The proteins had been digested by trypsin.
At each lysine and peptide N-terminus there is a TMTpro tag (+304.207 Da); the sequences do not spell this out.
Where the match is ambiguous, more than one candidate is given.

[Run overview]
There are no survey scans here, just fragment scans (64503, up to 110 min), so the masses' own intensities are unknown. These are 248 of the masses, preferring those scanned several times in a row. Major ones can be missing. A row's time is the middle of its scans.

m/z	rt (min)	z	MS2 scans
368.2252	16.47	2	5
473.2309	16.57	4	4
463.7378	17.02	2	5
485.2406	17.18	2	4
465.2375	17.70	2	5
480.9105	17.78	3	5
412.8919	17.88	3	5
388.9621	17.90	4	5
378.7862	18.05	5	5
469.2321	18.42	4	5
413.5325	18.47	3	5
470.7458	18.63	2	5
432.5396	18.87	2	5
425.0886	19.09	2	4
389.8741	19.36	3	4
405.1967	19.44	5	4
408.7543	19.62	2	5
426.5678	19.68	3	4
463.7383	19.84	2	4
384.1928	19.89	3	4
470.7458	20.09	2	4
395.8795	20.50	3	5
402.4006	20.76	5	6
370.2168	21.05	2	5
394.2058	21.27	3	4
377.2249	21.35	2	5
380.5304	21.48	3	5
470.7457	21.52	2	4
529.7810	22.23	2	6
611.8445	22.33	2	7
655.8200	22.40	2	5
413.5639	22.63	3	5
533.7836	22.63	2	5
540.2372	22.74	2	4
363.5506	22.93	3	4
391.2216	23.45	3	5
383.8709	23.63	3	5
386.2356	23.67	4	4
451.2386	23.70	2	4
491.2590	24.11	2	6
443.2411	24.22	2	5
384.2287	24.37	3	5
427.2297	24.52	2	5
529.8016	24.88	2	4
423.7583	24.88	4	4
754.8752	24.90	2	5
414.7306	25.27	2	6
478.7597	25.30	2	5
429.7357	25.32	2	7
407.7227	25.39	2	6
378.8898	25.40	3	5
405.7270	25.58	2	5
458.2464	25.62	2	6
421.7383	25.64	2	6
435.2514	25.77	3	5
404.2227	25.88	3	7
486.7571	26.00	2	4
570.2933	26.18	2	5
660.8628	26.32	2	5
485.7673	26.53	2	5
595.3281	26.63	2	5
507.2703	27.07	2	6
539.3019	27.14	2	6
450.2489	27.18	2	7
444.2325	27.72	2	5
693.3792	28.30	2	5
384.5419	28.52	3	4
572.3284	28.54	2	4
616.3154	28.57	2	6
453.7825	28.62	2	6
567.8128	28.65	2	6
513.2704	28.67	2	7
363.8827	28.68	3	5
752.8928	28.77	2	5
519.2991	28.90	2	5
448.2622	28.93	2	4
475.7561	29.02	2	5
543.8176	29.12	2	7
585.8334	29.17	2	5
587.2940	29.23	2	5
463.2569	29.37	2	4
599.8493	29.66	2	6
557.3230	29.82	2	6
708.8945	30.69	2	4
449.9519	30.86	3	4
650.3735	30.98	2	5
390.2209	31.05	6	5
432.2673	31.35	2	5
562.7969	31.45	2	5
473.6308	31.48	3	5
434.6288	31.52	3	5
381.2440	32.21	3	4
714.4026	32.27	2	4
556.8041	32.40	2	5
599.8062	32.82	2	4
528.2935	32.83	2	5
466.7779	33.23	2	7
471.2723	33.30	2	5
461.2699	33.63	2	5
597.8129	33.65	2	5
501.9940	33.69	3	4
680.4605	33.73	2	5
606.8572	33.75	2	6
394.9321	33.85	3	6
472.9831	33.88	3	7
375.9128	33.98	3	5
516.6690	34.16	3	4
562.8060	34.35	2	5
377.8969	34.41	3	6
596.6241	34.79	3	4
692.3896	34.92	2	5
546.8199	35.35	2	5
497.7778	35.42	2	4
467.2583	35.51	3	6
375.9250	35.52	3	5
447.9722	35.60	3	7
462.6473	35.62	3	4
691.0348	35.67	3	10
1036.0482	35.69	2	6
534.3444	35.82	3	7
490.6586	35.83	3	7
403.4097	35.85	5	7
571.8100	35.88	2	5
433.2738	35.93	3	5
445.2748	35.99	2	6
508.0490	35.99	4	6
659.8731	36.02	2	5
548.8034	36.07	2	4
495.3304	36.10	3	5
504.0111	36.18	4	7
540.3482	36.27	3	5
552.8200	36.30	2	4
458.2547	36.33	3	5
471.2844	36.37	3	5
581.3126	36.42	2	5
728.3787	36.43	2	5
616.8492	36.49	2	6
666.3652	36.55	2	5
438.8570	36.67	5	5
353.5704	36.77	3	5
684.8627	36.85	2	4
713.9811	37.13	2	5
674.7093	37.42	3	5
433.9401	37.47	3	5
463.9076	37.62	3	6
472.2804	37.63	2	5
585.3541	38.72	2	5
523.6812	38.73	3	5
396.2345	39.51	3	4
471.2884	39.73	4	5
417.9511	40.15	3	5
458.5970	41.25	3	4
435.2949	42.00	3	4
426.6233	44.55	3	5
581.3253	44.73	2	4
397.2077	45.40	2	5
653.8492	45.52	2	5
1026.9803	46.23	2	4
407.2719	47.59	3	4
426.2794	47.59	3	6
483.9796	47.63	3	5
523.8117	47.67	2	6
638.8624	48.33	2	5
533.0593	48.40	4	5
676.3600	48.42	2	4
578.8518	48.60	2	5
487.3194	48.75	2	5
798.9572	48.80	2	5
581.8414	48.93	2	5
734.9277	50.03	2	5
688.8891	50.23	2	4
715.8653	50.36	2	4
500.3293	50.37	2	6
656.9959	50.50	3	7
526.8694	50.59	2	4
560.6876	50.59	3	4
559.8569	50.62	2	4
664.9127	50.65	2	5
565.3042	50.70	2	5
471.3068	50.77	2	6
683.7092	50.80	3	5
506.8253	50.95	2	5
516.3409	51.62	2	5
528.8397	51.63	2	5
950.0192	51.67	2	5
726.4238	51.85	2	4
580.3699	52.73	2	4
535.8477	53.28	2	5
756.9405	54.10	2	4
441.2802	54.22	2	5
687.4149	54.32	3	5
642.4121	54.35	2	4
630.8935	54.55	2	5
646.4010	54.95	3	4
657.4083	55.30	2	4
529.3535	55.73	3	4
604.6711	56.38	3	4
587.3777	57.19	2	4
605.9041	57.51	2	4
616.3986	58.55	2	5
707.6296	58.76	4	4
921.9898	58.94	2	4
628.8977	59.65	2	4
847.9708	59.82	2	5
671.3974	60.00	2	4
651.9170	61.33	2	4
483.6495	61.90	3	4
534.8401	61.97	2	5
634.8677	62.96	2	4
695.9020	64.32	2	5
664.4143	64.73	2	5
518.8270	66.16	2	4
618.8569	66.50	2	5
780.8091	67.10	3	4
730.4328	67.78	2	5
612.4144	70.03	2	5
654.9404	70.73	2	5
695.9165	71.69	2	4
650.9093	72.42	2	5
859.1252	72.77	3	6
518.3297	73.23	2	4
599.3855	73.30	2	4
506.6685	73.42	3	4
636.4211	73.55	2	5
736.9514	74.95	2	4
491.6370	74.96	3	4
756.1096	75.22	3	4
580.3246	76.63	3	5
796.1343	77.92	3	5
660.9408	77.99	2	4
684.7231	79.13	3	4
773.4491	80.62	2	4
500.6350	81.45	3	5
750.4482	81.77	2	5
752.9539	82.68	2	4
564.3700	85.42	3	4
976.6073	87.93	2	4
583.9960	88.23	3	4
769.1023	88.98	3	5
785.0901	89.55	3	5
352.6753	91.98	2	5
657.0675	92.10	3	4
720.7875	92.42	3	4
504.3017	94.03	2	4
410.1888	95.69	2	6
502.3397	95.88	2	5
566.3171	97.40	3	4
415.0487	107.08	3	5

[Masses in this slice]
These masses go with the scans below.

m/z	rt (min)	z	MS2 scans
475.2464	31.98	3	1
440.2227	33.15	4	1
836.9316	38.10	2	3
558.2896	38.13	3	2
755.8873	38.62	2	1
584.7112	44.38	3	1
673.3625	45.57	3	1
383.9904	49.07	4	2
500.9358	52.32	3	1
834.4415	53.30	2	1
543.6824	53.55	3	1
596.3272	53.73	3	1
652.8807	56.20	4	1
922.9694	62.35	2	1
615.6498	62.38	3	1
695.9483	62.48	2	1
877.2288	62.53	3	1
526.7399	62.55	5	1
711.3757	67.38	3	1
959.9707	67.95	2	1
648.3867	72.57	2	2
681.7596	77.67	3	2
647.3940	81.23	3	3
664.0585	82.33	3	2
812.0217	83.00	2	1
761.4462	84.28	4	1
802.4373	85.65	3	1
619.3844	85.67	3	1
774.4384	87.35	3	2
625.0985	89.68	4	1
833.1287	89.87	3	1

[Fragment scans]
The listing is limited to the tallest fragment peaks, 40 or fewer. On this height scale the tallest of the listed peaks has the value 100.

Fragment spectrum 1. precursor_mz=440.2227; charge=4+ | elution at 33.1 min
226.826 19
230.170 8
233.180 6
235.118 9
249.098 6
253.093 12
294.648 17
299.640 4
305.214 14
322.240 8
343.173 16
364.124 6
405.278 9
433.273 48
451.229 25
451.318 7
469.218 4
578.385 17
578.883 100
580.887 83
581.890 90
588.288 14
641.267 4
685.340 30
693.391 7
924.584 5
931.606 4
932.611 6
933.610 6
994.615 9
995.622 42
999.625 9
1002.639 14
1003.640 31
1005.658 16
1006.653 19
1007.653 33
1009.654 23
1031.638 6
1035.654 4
Ion assignments: 451.229 is y3 +FER; 588.288 is y4 +H; 294.648 is y4^2+; 685.340 is y5 +P; 343.173 is y5^2+; 469.218 is y7^2+ +HD; 433.273 is b1 +Q; 693.391 is b3 +PY; 405.278 is a1; 641.267 is int(PYQHD); 305.214 is whole tag
Peptide candidates:
1) QPYQHDPHFER, confident, 99%

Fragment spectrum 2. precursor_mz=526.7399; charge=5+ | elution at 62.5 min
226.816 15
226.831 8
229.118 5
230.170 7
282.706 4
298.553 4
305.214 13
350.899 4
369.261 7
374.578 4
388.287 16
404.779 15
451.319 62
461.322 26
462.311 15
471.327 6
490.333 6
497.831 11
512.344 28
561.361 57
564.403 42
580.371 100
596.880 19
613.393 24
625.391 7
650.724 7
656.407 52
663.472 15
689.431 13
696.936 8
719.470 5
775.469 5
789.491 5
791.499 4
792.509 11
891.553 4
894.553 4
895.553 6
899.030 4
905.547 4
Ion assignments: 451.319 is y1 +K; 564.403 is y2 +I; 282.706 is y2^2+; 663.472 is y3 +V; 792.509 is y4 +E; 719.470 is y8^2+; 369.261 is b1^2+ +K; 404.779 is b2^2+ +A; 461.322 is b3^2+ +I; 561.361 is b5^2+ +EA; 596.880 is b6^2+ +A; 625.391 is b7^2+ +G; 580.371 is b9^3+ +GK; 613.393 is b10^3+ +V; 656.407 is b11^3+ +E; 689.431 is b12^3+ +V; 229.118 is int(VE); 490.333 is int(GK); 305.214 is whole tag
Peptide candidates:
1) KAIEAAGGKVEVIK, confident, 99%

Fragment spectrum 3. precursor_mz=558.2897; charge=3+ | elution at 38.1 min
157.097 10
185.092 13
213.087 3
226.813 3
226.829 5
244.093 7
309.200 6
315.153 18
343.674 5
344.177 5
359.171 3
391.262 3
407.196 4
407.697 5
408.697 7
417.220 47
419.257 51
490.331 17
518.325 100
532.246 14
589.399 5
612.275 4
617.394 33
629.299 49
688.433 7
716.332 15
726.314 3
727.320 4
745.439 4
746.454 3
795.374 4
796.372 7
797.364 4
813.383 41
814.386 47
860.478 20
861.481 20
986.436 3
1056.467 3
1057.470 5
Ion assignments: 417.220 is y4; 532.246 is y5 +D; 629.299 is y6 +P; 315.153 is y6^2+; 716.332 is y7 +S; 813.383 is y8 +P; 407.196 is y8^2+; 1056.467 is y11 +AGD; 419.257 is b1 +N; 518.325 is b2 +V; 617.394 is b3 +V; 688.433 is b4 +A; 860.478 is b6 +GD; 612.275 is y6-17; 795.374 is y8-18; 391.262 is a1; 490.331 is a2; 589.399 is a3; 157.097 is int(PS-28); 185.092 is int(PS); 213.087 is int(DP); 244.093 is int(AGD); 861.481 is b6 isotope
Peptide candidates:
1) NVVAGDPSPDGQGR, confident, 99%

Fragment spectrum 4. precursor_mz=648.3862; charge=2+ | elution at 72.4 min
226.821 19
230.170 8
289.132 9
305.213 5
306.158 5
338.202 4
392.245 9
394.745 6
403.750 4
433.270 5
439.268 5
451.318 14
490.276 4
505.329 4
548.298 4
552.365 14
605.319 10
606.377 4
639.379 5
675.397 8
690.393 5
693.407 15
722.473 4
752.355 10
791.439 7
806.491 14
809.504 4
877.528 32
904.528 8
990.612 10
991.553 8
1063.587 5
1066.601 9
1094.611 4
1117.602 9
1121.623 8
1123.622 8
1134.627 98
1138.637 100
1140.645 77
Ion assignments: 306.158 is y2 +MR; 490.276 is y4 +AI; 690.393 is y6 +SL; 791.439 is y7 +T; 904.528 is y8 +I; 392.245 is b1 +S; 505.329 is b2 +I; 606.377 is b3 +T; 693.407 is b4 +S; 806.491 is b5 +L; 877.528 is b6 +A; 990.612 is b7 +I; 289.132 is y2-17; 675.397 is b4-18; 639.379 is prec-18^2+; 305.213 is whole tag
Peptide candidates:
1) SITSLAIMR, leaning, 75%
2) SITSLALMR, doubtful, 25%

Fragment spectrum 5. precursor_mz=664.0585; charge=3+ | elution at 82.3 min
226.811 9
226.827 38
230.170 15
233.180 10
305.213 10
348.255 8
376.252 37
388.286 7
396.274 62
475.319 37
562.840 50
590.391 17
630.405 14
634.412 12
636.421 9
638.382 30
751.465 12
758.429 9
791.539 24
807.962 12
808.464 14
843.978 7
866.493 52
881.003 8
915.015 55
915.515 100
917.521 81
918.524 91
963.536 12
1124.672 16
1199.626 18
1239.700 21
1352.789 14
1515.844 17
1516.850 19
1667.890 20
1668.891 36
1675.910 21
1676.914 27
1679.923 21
Ion assignments: 791.539 is y4; 396.274 is y4^2+; 1124.672 is y7 +FAD; 562.840 is y7^2+; 1239.700 is y8 +D; 1352.789 is y9 +L; 1515.844 is y10 +Y; 758.429 is y10^2+; 807.962 is y11^2+ +V; 376.252 is b1 +A; 475.319 is b2 +V; 638.382 is b3 +Y; 751.465 is b4 +L; 866.493 is b5 +D; 1199.626 is b8 +FAD; 590.391 is y2-17; 348.255 is a1; 305.213 is whole tag; 808.464 is y11^2+ isotope; 1516.850 is y10 isotope
Peptide candidates:
1) AVYLDFADAIKR, confident, 99%

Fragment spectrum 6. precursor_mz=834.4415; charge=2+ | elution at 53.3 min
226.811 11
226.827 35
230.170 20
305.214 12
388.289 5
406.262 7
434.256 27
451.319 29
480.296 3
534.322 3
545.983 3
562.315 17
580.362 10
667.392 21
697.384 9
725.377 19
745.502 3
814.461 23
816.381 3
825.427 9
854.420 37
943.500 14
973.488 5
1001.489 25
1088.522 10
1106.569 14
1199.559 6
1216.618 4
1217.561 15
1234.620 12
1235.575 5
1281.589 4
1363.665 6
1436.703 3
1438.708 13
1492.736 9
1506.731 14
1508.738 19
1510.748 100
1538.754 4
Ion assignments: 451.319 is y1 +K; 580.362 is y2 +E; 667.392 is y3 +S; 814.461 is y4 +F; 943.500 is y5 +E; 1106.569 is y6 +Y; 1234.620 is y7 +Q; 434.256 is b1 +E; 562.315 is b2 +Q; 725.377 is b3 +Y; 854.420 is b4 +E; 1001.489 is b5 +F; 1088.522 is b6 +S; 1217.561 is b7 +E; 1216.618 is y7-18; 1199.559 is b7-18; 406.262 is a1; 534.322 is a2; 697.384 is a3; 973.488 is a5; 305.214 is whole tag
Peptide candidates:
1) EQYEFSEK, confident, 99%

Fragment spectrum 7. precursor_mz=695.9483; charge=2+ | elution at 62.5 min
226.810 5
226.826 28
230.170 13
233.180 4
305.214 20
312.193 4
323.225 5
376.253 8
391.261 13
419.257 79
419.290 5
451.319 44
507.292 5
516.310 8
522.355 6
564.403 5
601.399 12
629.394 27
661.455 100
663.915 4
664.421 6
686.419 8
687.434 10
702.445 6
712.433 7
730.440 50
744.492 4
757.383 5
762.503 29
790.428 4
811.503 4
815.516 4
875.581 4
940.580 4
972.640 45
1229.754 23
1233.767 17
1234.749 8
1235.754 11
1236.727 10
Ion assignments: 451.319 is y1 +K; 564.403 is y2 +I; 661.455 is y3 +P; 762.503 is y4 +T; 875.581 is y5 +L; 972.640 is y6 +P; 419.257 is b1 +N; 516.310 is b2 +P; 629.394 is b3 +L; 730.440 is b4 +T; 940.580 is b6 +PI; 744.492 is y4-18; 712.433 is b4-18; 391.261 is a1; 601.399 is a3; 702.445 is a4; 687.434 is prec-17^2+; 312.193 is int(PLT); 305.214 is whole tag
Peptide candidates:
1) NPLTPIK, confident, 99%

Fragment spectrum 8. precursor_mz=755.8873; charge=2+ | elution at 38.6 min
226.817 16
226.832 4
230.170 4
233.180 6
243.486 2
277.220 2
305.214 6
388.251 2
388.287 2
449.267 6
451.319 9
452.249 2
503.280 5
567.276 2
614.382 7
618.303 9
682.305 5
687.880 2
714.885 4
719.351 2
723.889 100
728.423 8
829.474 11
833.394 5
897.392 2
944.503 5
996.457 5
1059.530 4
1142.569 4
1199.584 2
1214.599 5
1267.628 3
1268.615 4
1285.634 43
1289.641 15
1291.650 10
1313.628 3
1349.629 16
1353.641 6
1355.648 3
Ion assignments: nothing assigned
Peptide candidates: unassigned

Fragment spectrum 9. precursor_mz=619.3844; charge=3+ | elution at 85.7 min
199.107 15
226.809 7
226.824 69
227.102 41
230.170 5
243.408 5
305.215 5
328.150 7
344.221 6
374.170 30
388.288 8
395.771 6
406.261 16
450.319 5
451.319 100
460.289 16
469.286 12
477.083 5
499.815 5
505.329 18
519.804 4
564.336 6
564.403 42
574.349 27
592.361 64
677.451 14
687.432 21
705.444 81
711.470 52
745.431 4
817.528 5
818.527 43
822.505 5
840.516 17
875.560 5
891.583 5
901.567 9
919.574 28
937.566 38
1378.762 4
Ion assignments: 451.319 is y1 +K; 564.403 is y2 +I; 711.470 is y3 +F; 840.516 is y4 +E; 937.566 is y5 +P; 469.286 is y5^2+; 406.261 is b1 +T; 505.329 is b2 +V; 592.361 is b3 +S; 705.444 is b4 +I; 818.527 is b5 +L; 919.574 is b6 +T; 822.505 is y4-18; 574.349 is b3-18; 687.432 is b4-18; 901.567 is b6-18; 677.451 is a4; 891.583 is a6; 199.107 is int(TP); 227.102 is int(PE); 328.150 is int(TPE); 374.170 is int(PEF); 305.215 is whole tag
Peptide candidates:
1) TVSILTPEFIK, confident, 99%

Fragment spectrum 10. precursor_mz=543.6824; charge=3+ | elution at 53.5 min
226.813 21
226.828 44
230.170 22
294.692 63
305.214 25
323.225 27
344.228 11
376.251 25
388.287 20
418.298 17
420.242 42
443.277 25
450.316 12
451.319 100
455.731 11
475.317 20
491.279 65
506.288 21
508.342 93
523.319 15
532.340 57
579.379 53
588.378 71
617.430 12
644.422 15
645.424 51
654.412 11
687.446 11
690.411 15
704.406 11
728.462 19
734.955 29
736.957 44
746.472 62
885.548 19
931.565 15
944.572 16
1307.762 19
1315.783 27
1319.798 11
Ion assignments: 451.319 is y1 +K; 588.378 is y2 +H; 294.692 is y2^2+; 687.446 is y3 +V; 344.228 is y3^2+; 376.251 is b1 +A; 475.317 is b2 +V; 532.340 is b3 +G; 645.424 is b4 +L; 617.430 is a4; 305.214 is whole tag
Peptide candidates:
1) AVGLSPIVHK, confident, 99%

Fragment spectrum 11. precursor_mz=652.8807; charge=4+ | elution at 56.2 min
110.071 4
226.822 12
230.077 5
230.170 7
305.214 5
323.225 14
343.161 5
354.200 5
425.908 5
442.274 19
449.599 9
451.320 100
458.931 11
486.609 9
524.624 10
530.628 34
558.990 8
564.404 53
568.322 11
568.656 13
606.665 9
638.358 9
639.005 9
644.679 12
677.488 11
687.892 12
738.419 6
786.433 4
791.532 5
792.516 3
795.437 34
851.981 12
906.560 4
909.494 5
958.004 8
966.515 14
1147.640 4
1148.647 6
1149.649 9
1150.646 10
Ion assignments: nothing assigned
Peptide candidates: unidentified

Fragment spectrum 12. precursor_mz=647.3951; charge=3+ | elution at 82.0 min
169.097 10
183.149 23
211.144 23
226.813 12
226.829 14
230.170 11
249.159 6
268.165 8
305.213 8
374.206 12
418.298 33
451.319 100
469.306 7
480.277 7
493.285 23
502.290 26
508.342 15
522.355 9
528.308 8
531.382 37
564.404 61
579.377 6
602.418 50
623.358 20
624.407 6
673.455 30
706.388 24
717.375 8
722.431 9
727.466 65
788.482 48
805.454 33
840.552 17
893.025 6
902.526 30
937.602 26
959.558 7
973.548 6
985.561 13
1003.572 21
Ion assignments: 451.319 is y1 +K; 564.404 is y2 +I; 727.466 is y3 +Y; 840.552 is y4 +L; 937.602 is y5 +P; 469.306 is y5^2+; 418.298 is b1 +I; 531.382 is b2 +L; 602.418 is b3 +A; 673.455 is b4 +A; 788.482 is b5 +D; 902.526 is b6 +N; 1003.572 is b7 +T; 985.561 is b7-18; 183.149 is int(PL-28); 211.144 is int(PL); 374.206 is int(PLY); 305.213 is whole tag
Peptide candidates:
1) ILAADNTPLYIK, confident, 99%

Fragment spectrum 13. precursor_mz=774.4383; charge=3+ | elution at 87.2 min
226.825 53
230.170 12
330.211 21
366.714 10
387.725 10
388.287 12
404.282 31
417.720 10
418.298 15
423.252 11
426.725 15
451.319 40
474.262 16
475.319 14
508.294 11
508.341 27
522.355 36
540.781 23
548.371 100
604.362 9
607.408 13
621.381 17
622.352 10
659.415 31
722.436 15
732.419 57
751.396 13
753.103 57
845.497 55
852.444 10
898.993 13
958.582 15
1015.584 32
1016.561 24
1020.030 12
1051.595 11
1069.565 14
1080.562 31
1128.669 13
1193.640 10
Ion assignments: 451.319 is y1 +K; 522.355 is y2 +A; 659.415 is y3 +H; 330.211 is y3^2+; 387.725 is y4^2+ +D; 1015.584 is y7 +GLA; 508.294 is y7^2+; 1128.669 is y8 +L; 621.381 is y9^2+ +L; 404.282 is b1 +V; 475.319 is b2 +A; 622.352 is b3 +M[+15.9949]; 751.396 is b4 +E; 852.444 is b5 +T; 1080.562 is b7 +LD; 1193.640 is b8 +L; 1016.561 is b7-64; 753.103 is prec-64^3+
Peptide candidates:
1) VAM[+15.9949]ETLDLLGLADHAK, confident, 99%

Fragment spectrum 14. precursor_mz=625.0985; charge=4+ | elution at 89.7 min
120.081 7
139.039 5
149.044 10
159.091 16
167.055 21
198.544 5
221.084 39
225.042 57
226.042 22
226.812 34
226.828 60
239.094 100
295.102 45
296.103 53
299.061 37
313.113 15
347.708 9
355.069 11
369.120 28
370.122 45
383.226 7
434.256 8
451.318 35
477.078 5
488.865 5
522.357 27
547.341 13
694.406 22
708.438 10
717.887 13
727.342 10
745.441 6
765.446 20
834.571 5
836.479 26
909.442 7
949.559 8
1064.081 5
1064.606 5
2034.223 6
Ion assignments: 451.318 is y1 +K; 522.357 is y2 +A; 708.438 is y3 +W; 717.887 is y9^2+; 434.256 is b1 +E; 547.341 is b2 +L; 694.406 is b3 +F; 765.446 is b4 +A; 836.479 is b5 +A; 949.559 is b6 +L; 727.342 is int(PPFEQQ); 120.081 is Imm-F; 159.091 is Imm-W
Peptide candidates:
1) ELFAALNPPFEQQWAK, confident, 99%

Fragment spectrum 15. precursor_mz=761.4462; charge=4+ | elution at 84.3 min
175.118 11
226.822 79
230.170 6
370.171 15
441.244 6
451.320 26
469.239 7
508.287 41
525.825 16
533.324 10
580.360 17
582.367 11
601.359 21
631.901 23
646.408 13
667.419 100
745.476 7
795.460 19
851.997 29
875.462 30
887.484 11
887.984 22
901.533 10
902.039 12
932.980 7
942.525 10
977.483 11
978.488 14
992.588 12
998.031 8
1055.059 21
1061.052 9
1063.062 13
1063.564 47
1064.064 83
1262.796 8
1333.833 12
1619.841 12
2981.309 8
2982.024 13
Ion assignments: 451.320 is y1 +K; 580.360 is y2 +E; 795.460 is y4 +SQ; 942.525 is y5 +F; 525.825 is b4^2+; 582.367 is b5^2+ +I; 1262.796 is b6 +V; 631.901 is b6^2+; 1333.833 is b7 +A; 667.419 is b7^2+; 851.997 is b11^2+; 901.533 is b12^2+ +V; 992.588 is b14-18^2+; 370.171 is int(PGTN); 469.239 is int(PGTNV); 902.039 is b12^2+ isotope
Peptide candidates:
1) TKPDIVAPGTNVLSVFSQEK, confident, 99%
Looks chimeric with: LDLVQFQRPAWDGYLR/3 at m/z 761.08, with 175.118 is y1; 508.287 is y4; 533.324 is b2; 646.408 is b3; 745.476 is b4; 977.483 is y8

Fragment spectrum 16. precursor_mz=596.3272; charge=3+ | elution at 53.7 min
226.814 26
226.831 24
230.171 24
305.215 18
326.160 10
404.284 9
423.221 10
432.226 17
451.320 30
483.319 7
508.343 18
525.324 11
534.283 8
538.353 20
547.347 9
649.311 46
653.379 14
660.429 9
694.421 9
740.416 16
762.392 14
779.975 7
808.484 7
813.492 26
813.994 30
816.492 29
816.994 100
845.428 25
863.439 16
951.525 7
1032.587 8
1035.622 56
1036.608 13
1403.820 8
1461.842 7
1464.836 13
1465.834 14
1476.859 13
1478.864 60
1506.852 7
Ion assignments: 451.320 is y1 +K; 538.353 is y2 +S; 653.379 is y3 +D; 740.416 is y4 +S; 534.283 is b2 +DN; 649.311 is b3 +D; 762.392 is b4 +I; 863.439 is b5 +T; 845.428 is b5-18; 305.215 is whole tag
Peptide candidates:
1) DNDITLASDSK, confident, 99%

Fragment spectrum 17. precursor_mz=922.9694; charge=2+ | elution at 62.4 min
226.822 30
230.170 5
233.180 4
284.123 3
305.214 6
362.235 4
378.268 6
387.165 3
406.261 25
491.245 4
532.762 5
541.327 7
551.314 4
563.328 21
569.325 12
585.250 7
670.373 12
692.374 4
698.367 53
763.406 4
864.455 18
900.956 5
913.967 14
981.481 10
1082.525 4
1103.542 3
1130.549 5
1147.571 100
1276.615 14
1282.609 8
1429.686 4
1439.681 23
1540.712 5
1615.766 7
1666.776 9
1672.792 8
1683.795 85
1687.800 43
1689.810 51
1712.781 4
Ion assignments: 563.328 is y4; 692.374 is y5 +E; 763.406 is y6 +A; 864.455 is y7 +T; 1147.571 is y10 +PGE; 1276.615 is y11 +E; 1439.681 is y12 +Y; 406.261 is b1 +T; 569.325 is b2 +Y; 698.367 is b3 +E; 981.481 is b6 +PGE; 1082.525 is b7 +T; 1282.609 is b9 +AE; 1429.686 is b10 +F; 1130.549 is y10-17; 551.314 is b2-18; 1540.712 is b11-17; 378.268 is a1; 541.327 is a2; 670.373 is a3; 913.967 is prec-18^2+; 284.123 is int(EPG); 585.250 is int(PGETAE); 305.214 is whole tag
Peptide candidates:
1) TYEPGETAEFQLR, confident, 99%

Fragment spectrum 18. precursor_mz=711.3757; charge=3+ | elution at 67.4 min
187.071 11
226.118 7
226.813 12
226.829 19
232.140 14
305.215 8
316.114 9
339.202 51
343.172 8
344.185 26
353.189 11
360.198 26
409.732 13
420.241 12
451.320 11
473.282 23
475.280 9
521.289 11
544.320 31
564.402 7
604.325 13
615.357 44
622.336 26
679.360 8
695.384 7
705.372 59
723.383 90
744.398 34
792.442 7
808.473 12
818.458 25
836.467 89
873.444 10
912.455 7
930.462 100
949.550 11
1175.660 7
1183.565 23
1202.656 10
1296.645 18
Ion assignments: 232.140 is y2 +GR; 360.198 is y3 +Q; 473.282 is y4 +I; 544.320 is y5 +A; 615.357 is y6 +A; 744.398 is y7 +E; 873.444 is y8 +E; 930.462 is y9 +G; 1183.565 is y12 +D[-18.0106]GV; 1296.645 is y13 +I; 705.372 is y14^2+ +I; 420.241 is b1 +D; 521.289 is b2 +T; 622.336 is b3 +T; 723.383 is b4 +T; 836.467 is b5 +I; 949.550 is b6 +I; 1202.656 is b9 +D[-18.0106]GV; 343.172 is y3-17; 912.455 is y9-18; 604.325 is b3-18; 818.458 is b5-18; 695.384 is a4; 808.473 is a5; 187.071 is int(GE); 316.114 is int(GEE); 305.215 is whole tag
Peptide candidates:
1) DTTTIID[-18.0106]GVGEEAAIQGR, fairly confident, 85%

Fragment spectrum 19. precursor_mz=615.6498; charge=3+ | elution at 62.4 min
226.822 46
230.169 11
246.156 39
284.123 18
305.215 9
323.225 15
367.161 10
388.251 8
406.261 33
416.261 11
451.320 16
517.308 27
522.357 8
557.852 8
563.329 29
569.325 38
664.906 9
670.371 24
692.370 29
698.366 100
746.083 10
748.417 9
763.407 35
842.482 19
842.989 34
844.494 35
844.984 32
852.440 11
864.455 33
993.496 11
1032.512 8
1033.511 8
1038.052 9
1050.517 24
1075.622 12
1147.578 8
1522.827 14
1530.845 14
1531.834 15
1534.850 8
Same neutral mass as scan 17, in a different charge state and at about the same time. Recurring here: that scan's b1, b2, b3, y4, y5, y6, y7 and y10.
Ion assignments: 416.261 is y3 +QLR; 563.329 is y4 +F; 692.370 is y5 +E; 763.407 is y6 +A; 864.455 is y7 +T; 993.496 is y8 +E; 1050.517 is y9 +G; 1147.578 is y10 +P; 406.261 is b1 +T; 569.325 is b2 +Y; 698.366 is b3 +E; 852.440 is b5 +PG; 1032.512 is y9-18; 670.371 is a3; 284.123 is int(EPG); 305.215 is whole tag; 1033.511 is y9-18 isotope
Peptide candidates:
1) TYEPGETAEFQLR, confident, 99%

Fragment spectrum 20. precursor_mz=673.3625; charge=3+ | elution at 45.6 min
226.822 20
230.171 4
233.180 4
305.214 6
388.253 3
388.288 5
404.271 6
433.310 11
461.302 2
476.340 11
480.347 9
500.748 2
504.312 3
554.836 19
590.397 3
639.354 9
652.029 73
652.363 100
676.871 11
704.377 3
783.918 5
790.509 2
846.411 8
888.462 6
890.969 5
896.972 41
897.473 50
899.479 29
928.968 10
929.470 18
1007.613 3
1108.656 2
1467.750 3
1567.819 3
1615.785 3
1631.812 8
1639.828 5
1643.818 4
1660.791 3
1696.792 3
Ion assignments: 404.271 is y4^2+; 1007.613 is y6 +AE; 504.312 is y6^2+; 1108.656 is y7 +T; 554.836 is y7^2+; 676.871 is y9^2+ +ED; 1467.750 is y10 +D; 783.918 is y11^2+ +V; 590.397 is y2-17; 790.509 is y4-17; 846.411 is b5-64; 652.029 is prec-64^3+; 305.214 is whole tag; 652.363 is prec-64^3+ isotope
Peptide candidates:
1) M[+15.9949]VDEDTAESIKR, fairly confident, 90%

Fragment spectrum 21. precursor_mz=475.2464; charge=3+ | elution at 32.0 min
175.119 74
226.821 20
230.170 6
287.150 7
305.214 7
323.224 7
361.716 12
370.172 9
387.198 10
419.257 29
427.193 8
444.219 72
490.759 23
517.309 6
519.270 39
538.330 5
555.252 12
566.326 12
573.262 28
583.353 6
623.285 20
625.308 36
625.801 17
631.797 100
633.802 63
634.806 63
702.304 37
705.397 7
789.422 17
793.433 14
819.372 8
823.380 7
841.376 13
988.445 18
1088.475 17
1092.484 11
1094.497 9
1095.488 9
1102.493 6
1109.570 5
Ion assignments: 175.119 is y1 +R; 387.198 is y3 +PD; 444.219 is y4 +G; 573.262 is y5 +E; 702.304 is y6 +E; 419.257 is b1 +N; 566.326 is b2 +F; 361.716 is b3^2+ +R; 490.759 is b5^2+ +EE; 519.270 is b6^2+ +G; 625.308 is b8^2+ +PD; 370.172 is y3-17; 427.193 is y4-17; 555.252 is y5-18; 841.376 is y7-17; 988.445 is y8-17; 705.397 is b3-17; 538.330 is a2; 305.214 is whole tag
Peptide candidates:
1) NFREEGPDR, confident, 99%

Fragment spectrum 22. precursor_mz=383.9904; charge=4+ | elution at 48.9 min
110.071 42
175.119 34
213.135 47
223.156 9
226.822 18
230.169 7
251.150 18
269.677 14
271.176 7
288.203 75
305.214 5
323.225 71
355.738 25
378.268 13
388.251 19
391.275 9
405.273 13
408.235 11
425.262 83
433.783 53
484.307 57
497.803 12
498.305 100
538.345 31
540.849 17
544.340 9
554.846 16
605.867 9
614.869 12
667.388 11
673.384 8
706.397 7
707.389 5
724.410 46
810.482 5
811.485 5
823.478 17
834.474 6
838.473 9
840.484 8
Ion assignments: 175.119 is y1 +R; 425.262 is y3 +IH; 213.135 is y3^2+; 667.388 is y5 +IE; 433.783 is b2^2+ +EK; 554.846 is b4^2+ +IE; 408.235 is y3-17; 110.071 is Imm-H; 305.214 is whole tag
Peptide candidates:
1) EKIEIHR, doubtful, 15%
2) EKEIIHR, doubtful, 10%
3) EKIEHIR, doubtful, 5%

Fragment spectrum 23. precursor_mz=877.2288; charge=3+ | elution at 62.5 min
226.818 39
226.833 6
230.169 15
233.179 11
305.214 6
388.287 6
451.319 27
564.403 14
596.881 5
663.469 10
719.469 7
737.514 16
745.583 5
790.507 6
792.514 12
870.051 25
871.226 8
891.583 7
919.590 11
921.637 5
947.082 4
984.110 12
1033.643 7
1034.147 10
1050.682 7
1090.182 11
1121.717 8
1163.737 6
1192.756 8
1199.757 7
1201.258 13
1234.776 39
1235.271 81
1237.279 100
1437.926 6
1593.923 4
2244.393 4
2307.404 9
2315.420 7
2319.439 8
Same neutral mass as scan 2, at another charge and at about the same time. The peaks in common include scan 2's b6^2+, y1, y2, y3, y4 and y8^2+.
Ion assignments: 451.319 is y1 +K; 564.403 is y2 +I; 663.469 is y3 +V; 792.514 is y4 +E; 891.583 is y5 +V; 1437.926 is y8 +GGK; 719.469 is y8^2+; 790.507 is y10^2+ +AA; 947.082 is y13^2+ +AIE; 737.514 is b1 +K; 921.637 is b3 +AI; 1050.682 is b4 +E; 1121.717 is b5 +A; 1192.756 is b6 +A; 596.881 is b6^2+; 870.051 is b9^2+ +GGK; 919.590 is b10^2+ +V; 984.110 is b11^2+ +E; 1033.643 is b12^2+ +V; 1090.182 is b13^2+ +I; 871.226 is prec-18^3+; 305.214 is whole tag; 1034.147 is b12^2+ isotope
Peptide candidates:
1) KAIEAAGGKVEVIK, confident, 99%

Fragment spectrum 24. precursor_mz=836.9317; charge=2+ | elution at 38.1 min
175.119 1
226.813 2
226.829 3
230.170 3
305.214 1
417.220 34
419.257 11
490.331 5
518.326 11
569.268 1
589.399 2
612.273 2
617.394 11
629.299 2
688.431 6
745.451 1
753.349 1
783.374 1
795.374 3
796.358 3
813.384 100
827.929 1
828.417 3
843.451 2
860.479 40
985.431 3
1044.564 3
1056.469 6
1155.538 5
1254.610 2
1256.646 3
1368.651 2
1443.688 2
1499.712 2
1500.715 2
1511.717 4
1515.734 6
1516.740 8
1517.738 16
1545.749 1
Same neutral mass as scan 3, at another charge and at about the same time. Shared peaks include that scan's b2, b3, b4, b6, y4, y6, y8 and y11.
Ion assignments: 175.119 is y1 +R; 417.220 is y4 +GQG; 629.299 is y6 +PD; 813.384 is y8 +PS; 985.431 is y10 +GD; 1056.469 is y11 +A; 1155.538 is y12 +V; 1254.610 is y13 +V; 419.257 is b1 +N; 518.326 is b2 +V; 617.394 is b3 +V; 688.431 is b4 +A; 745.451 is b5 +G; 860.479 is b6 +D; 1044.564 is b8 +PS; 1256.646 is b10 +PD; 612.273 is y6-17; 795.374 is y8-18; 796.358 is y8-17; 569.268 is y12-18^2+; 843.451 is b6-17; 490.331 is a2; 589.399 is a3; 827.929 is prec-18^2+; 828.417 is prec-17^2+; 305.214 is whole tag
Peptide candidates:
1) NVVAGDPSPDGQGR, confident, 99%

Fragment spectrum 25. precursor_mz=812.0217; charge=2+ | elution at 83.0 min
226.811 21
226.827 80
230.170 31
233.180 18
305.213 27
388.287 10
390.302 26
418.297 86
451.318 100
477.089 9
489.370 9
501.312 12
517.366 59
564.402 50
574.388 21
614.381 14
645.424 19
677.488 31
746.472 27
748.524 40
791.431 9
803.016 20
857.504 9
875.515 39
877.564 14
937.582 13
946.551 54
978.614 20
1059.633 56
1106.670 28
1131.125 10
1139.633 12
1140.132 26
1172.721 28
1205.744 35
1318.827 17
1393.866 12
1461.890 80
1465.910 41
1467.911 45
Ion assignments: 451.318 is y1 +K; 564.402 is y2 +L; 677.488 is y3 +L; 748.524 is y4 +A; 877.564 is y5 +E; 978.614 is y6 +T; 1106.670 is y8 +GA; 1205.744 is y9 +V; 418.297 is b1 +L; 517.366 is b2 +V; 574.388 is b3 +G; 645.424 is b4 +A; 746.472 is b5 +T; 875.515 is b6 +E; 946.551 is b7 +A; 1059.633 is b8 +L; 1172.721 is b9 +L; 857.504 is b6-18; 390.302 is a1; 489.370 is a2; 803.016 is prec-18^2+; 305.213 is whole tag
Peptide candidates:
1) LVGATEALLK, confident, 99%

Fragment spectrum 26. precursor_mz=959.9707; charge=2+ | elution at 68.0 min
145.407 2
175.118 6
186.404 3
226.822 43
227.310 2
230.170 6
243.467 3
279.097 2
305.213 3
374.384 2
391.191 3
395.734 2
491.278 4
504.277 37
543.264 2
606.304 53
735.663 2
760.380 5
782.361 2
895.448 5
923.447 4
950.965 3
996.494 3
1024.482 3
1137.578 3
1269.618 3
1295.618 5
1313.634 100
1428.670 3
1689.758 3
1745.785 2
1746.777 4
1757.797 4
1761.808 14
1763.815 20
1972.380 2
Ion assignments: 175.118 is y1 +R; 391.191 is y3 +SE; 504.277 is y4 +L; 782.361 is y6 +YD; 895.448 is y7 +L; 996.494 is y8 +T; 1313.634 is y11 +PGY; 1428.670 is y12 +D; 491.278 is b2 +GE; 606.304 is b3 +D; 760.380 is b5 +PG; 923.447 is b6 +Y; 1024.482 is b7 +T; 1137.578 is b8 +L; 1295.618 is y11-18; 950.965 is prec-18^2+; 279.097 is int(YD); 305.213 is whole tag
Peptide candidates:
1) GEDPGYTLYDLSER, confident, 99%

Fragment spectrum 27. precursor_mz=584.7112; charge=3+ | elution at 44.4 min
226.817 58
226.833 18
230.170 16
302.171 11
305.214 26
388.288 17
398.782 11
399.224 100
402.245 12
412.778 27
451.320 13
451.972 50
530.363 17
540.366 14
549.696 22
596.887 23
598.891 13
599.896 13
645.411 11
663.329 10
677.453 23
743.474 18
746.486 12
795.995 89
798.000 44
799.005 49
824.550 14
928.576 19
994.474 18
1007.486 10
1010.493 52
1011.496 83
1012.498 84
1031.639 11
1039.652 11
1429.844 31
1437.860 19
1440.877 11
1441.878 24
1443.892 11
Ion assignments: 302.171 is y3 +PVS; 399.224 is y4 +P; 928.576 is y6 +PK; 824.550 is b2 +SK; 412.778 is b2^2+; 677.453 is b4^2+ +PK; 305.214 is whole tag
Peptide candidates:
1) SKPKPPVS, fairly confident, 90%

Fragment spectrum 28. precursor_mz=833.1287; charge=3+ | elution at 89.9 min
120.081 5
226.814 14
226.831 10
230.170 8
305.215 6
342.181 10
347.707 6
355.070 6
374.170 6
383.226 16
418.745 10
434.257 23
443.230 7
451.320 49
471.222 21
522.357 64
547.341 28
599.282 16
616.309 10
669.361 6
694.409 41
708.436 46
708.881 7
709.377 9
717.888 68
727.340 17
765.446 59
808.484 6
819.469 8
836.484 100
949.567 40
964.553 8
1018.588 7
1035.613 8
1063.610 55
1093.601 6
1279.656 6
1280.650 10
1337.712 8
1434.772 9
Same neutral mass as scan 14, in a different charge state and at about the same time. Shared peaks include that scan's b3, b4, b5, b6, y1, y2, y3 and y9^2+.
Ion assignments: 451.320 is y1 +K; 522.357 is y2 +A; 708.436 is y3 +W; 964.553 is y5 +QQ; 1093.601 is y6 +E; 1337.712 is y8 +PF; 669.361 is y8^2+; 1434.772 is y9 +P; 717.888 is y9^2+; 434.257 is b1 +E; 547.341 is b2 +L; 694.409 is b3 +F; 765.446 is b4 +A; 836.484 is b5 +A; 949.567 is b6 +L; 1063.610 is b7 +N; 819.469 is y4-17; 708.881 is y9-18^2+; 709.377 is y9-17^2+; 808.484 is a5; 1035.613 is a7; 342.181 is int(PPF); 374.170 is int(PFE); 471.222 is int(PPFE); 599.282 is int(PPFEQ); 727.340 is int(PPFEQQ); 120.081 is Imm-F; 305.215 is whole tag
Peptide candidates:
1) ELFAALNPPFEQQWAK, confident, 99%

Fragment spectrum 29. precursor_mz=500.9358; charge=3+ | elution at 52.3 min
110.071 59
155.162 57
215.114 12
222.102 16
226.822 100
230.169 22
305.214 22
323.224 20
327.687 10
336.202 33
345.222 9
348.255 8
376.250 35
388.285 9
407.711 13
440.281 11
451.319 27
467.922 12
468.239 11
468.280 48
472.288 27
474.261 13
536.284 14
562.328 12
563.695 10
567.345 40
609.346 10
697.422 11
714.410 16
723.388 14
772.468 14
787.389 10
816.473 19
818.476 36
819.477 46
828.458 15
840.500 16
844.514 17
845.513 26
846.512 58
Ion assignments: 536.284 is y4; 787.389 is y6 +NH; 468.280 is b1 +Y; 567.345 is b2 +V; 714.410 is b3 +F; 828.458 is b4 +N; 472.288 is y4-64; 609.346 is y5-64; 723.388 is y6-64; 474.261 is b5-18^2+; 440.281 is a1; 110.071 is Imm-H; 305.214 is whole tag
Peptide candidates:
1) YVFNHTM[+15.9949]LR, confident, 98%

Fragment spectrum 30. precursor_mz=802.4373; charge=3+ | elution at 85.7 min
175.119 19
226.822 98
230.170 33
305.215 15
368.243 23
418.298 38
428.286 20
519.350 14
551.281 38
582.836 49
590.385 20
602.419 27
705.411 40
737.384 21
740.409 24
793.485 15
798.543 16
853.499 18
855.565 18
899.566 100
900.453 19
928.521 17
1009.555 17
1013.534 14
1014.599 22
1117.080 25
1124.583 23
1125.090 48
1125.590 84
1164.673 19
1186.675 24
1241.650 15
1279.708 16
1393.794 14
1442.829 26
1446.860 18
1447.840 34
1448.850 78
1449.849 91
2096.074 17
Ion assignments: 175.119 is y1 +R; 368.243 is y3^2+ +KQ; 1164.673 is y7; 582.836 is y7^2+; 1279.708 is y8 +D; 551.281 is b2 +MD; 737.384 is b4 +VS; 900.453 is b5 +Y; 1013.534 is b6 +L; 1241.650 is b8 +LD; 305.215 is whole tag
Peptide candidates:
1) MDVSYLLDSLNDKQR, confident, 99%

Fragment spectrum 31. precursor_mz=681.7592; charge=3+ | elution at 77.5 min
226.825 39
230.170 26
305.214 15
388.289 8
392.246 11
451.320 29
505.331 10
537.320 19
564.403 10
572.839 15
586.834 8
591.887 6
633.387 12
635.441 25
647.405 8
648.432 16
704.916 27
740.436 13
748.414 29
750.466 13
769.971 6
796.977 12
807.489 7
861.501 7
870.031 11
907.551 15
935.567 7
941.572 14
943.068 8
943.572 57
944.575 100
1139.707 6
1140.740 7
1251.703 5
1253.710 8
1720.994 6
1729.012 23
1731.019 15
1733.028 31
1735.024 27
Ion assignments: 451.320 is y1 +K; 564.403 is y2 +L; 635.441 is y3 +A; 750.466 is y4 +D; 591.887 is y5^2+ +K; 648.432 is y6^2+ +L; 769.971 is y8^2+ +QD; 392.246 is b1 +S; 505.331 is b2 +L; 633.387 is b3 +Q; 748.414 is b4 +D; 861.501 is b5 +L; 647.405 is b6^2+ +K; 704.916 is b7^2+ +D; 740.436 is b8^2+ +A; 796.977 is b9^2+ +L; 305.214 is whole tag
Peptide candidates:
1) SLQDLKDALK, confident, 99%

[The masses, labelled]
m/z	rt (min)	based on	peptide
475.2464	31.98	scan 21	NFREEGPDR
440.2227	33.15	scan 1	QPYQHDPHFER
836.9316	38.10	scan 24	NVVAGDPSPDGQGR
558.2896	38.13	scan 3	NVVAGDPSPDGQGR
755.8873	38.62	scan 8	unknown
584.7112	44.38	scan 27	SKPKPPVS
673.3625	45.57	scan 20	M[+15.9949]VDEDTAESIKR
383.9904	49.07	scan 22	EKIEIHR (only a guess)
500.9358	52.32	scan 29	YVFNHTM[+15.9949]LR
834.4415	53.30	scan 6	EQYEFSEK
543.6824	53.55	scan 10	AVGLSPIVHK
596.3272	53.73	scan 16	DNDITLASDSK
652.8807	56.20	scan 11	unknown
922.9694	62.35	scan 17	TYEPGETAEFQLR
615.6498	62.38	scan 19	TYEPGETAEFQLR
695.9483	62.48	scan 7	NPLTPIK
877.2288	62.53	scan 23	KAIEAAGGKVEVIK
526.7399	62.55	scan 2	KAIEAAGGKVEVIK
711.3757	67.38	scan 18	DTTTIID[-18.0106]GVGEEAAIQGR
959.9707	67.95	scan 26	GEDPGYTLYDLSER
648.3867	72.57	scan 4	SITSLAIMR (I or L uncertain)
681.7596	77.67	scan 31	SLQDLKDALK
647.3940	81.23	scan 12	ILAADNTPLYIK
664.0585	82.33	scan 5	AVYLDFADAIKR
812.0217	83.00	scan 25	LVGATEALLK
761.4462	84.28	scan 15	TKPDIVAPGTNVLSVFSQEK
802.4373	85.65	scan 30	MDVSYLLDSLNDKQR
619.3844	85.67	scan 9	TVSILTPEFIK
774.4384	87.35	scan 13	VAM[+15.9949]ETLDLLGLADHAK
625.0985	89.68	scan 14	ELFAALNPPFEQQWAK
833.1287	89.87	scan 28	ELFAALNPPFEQQWAK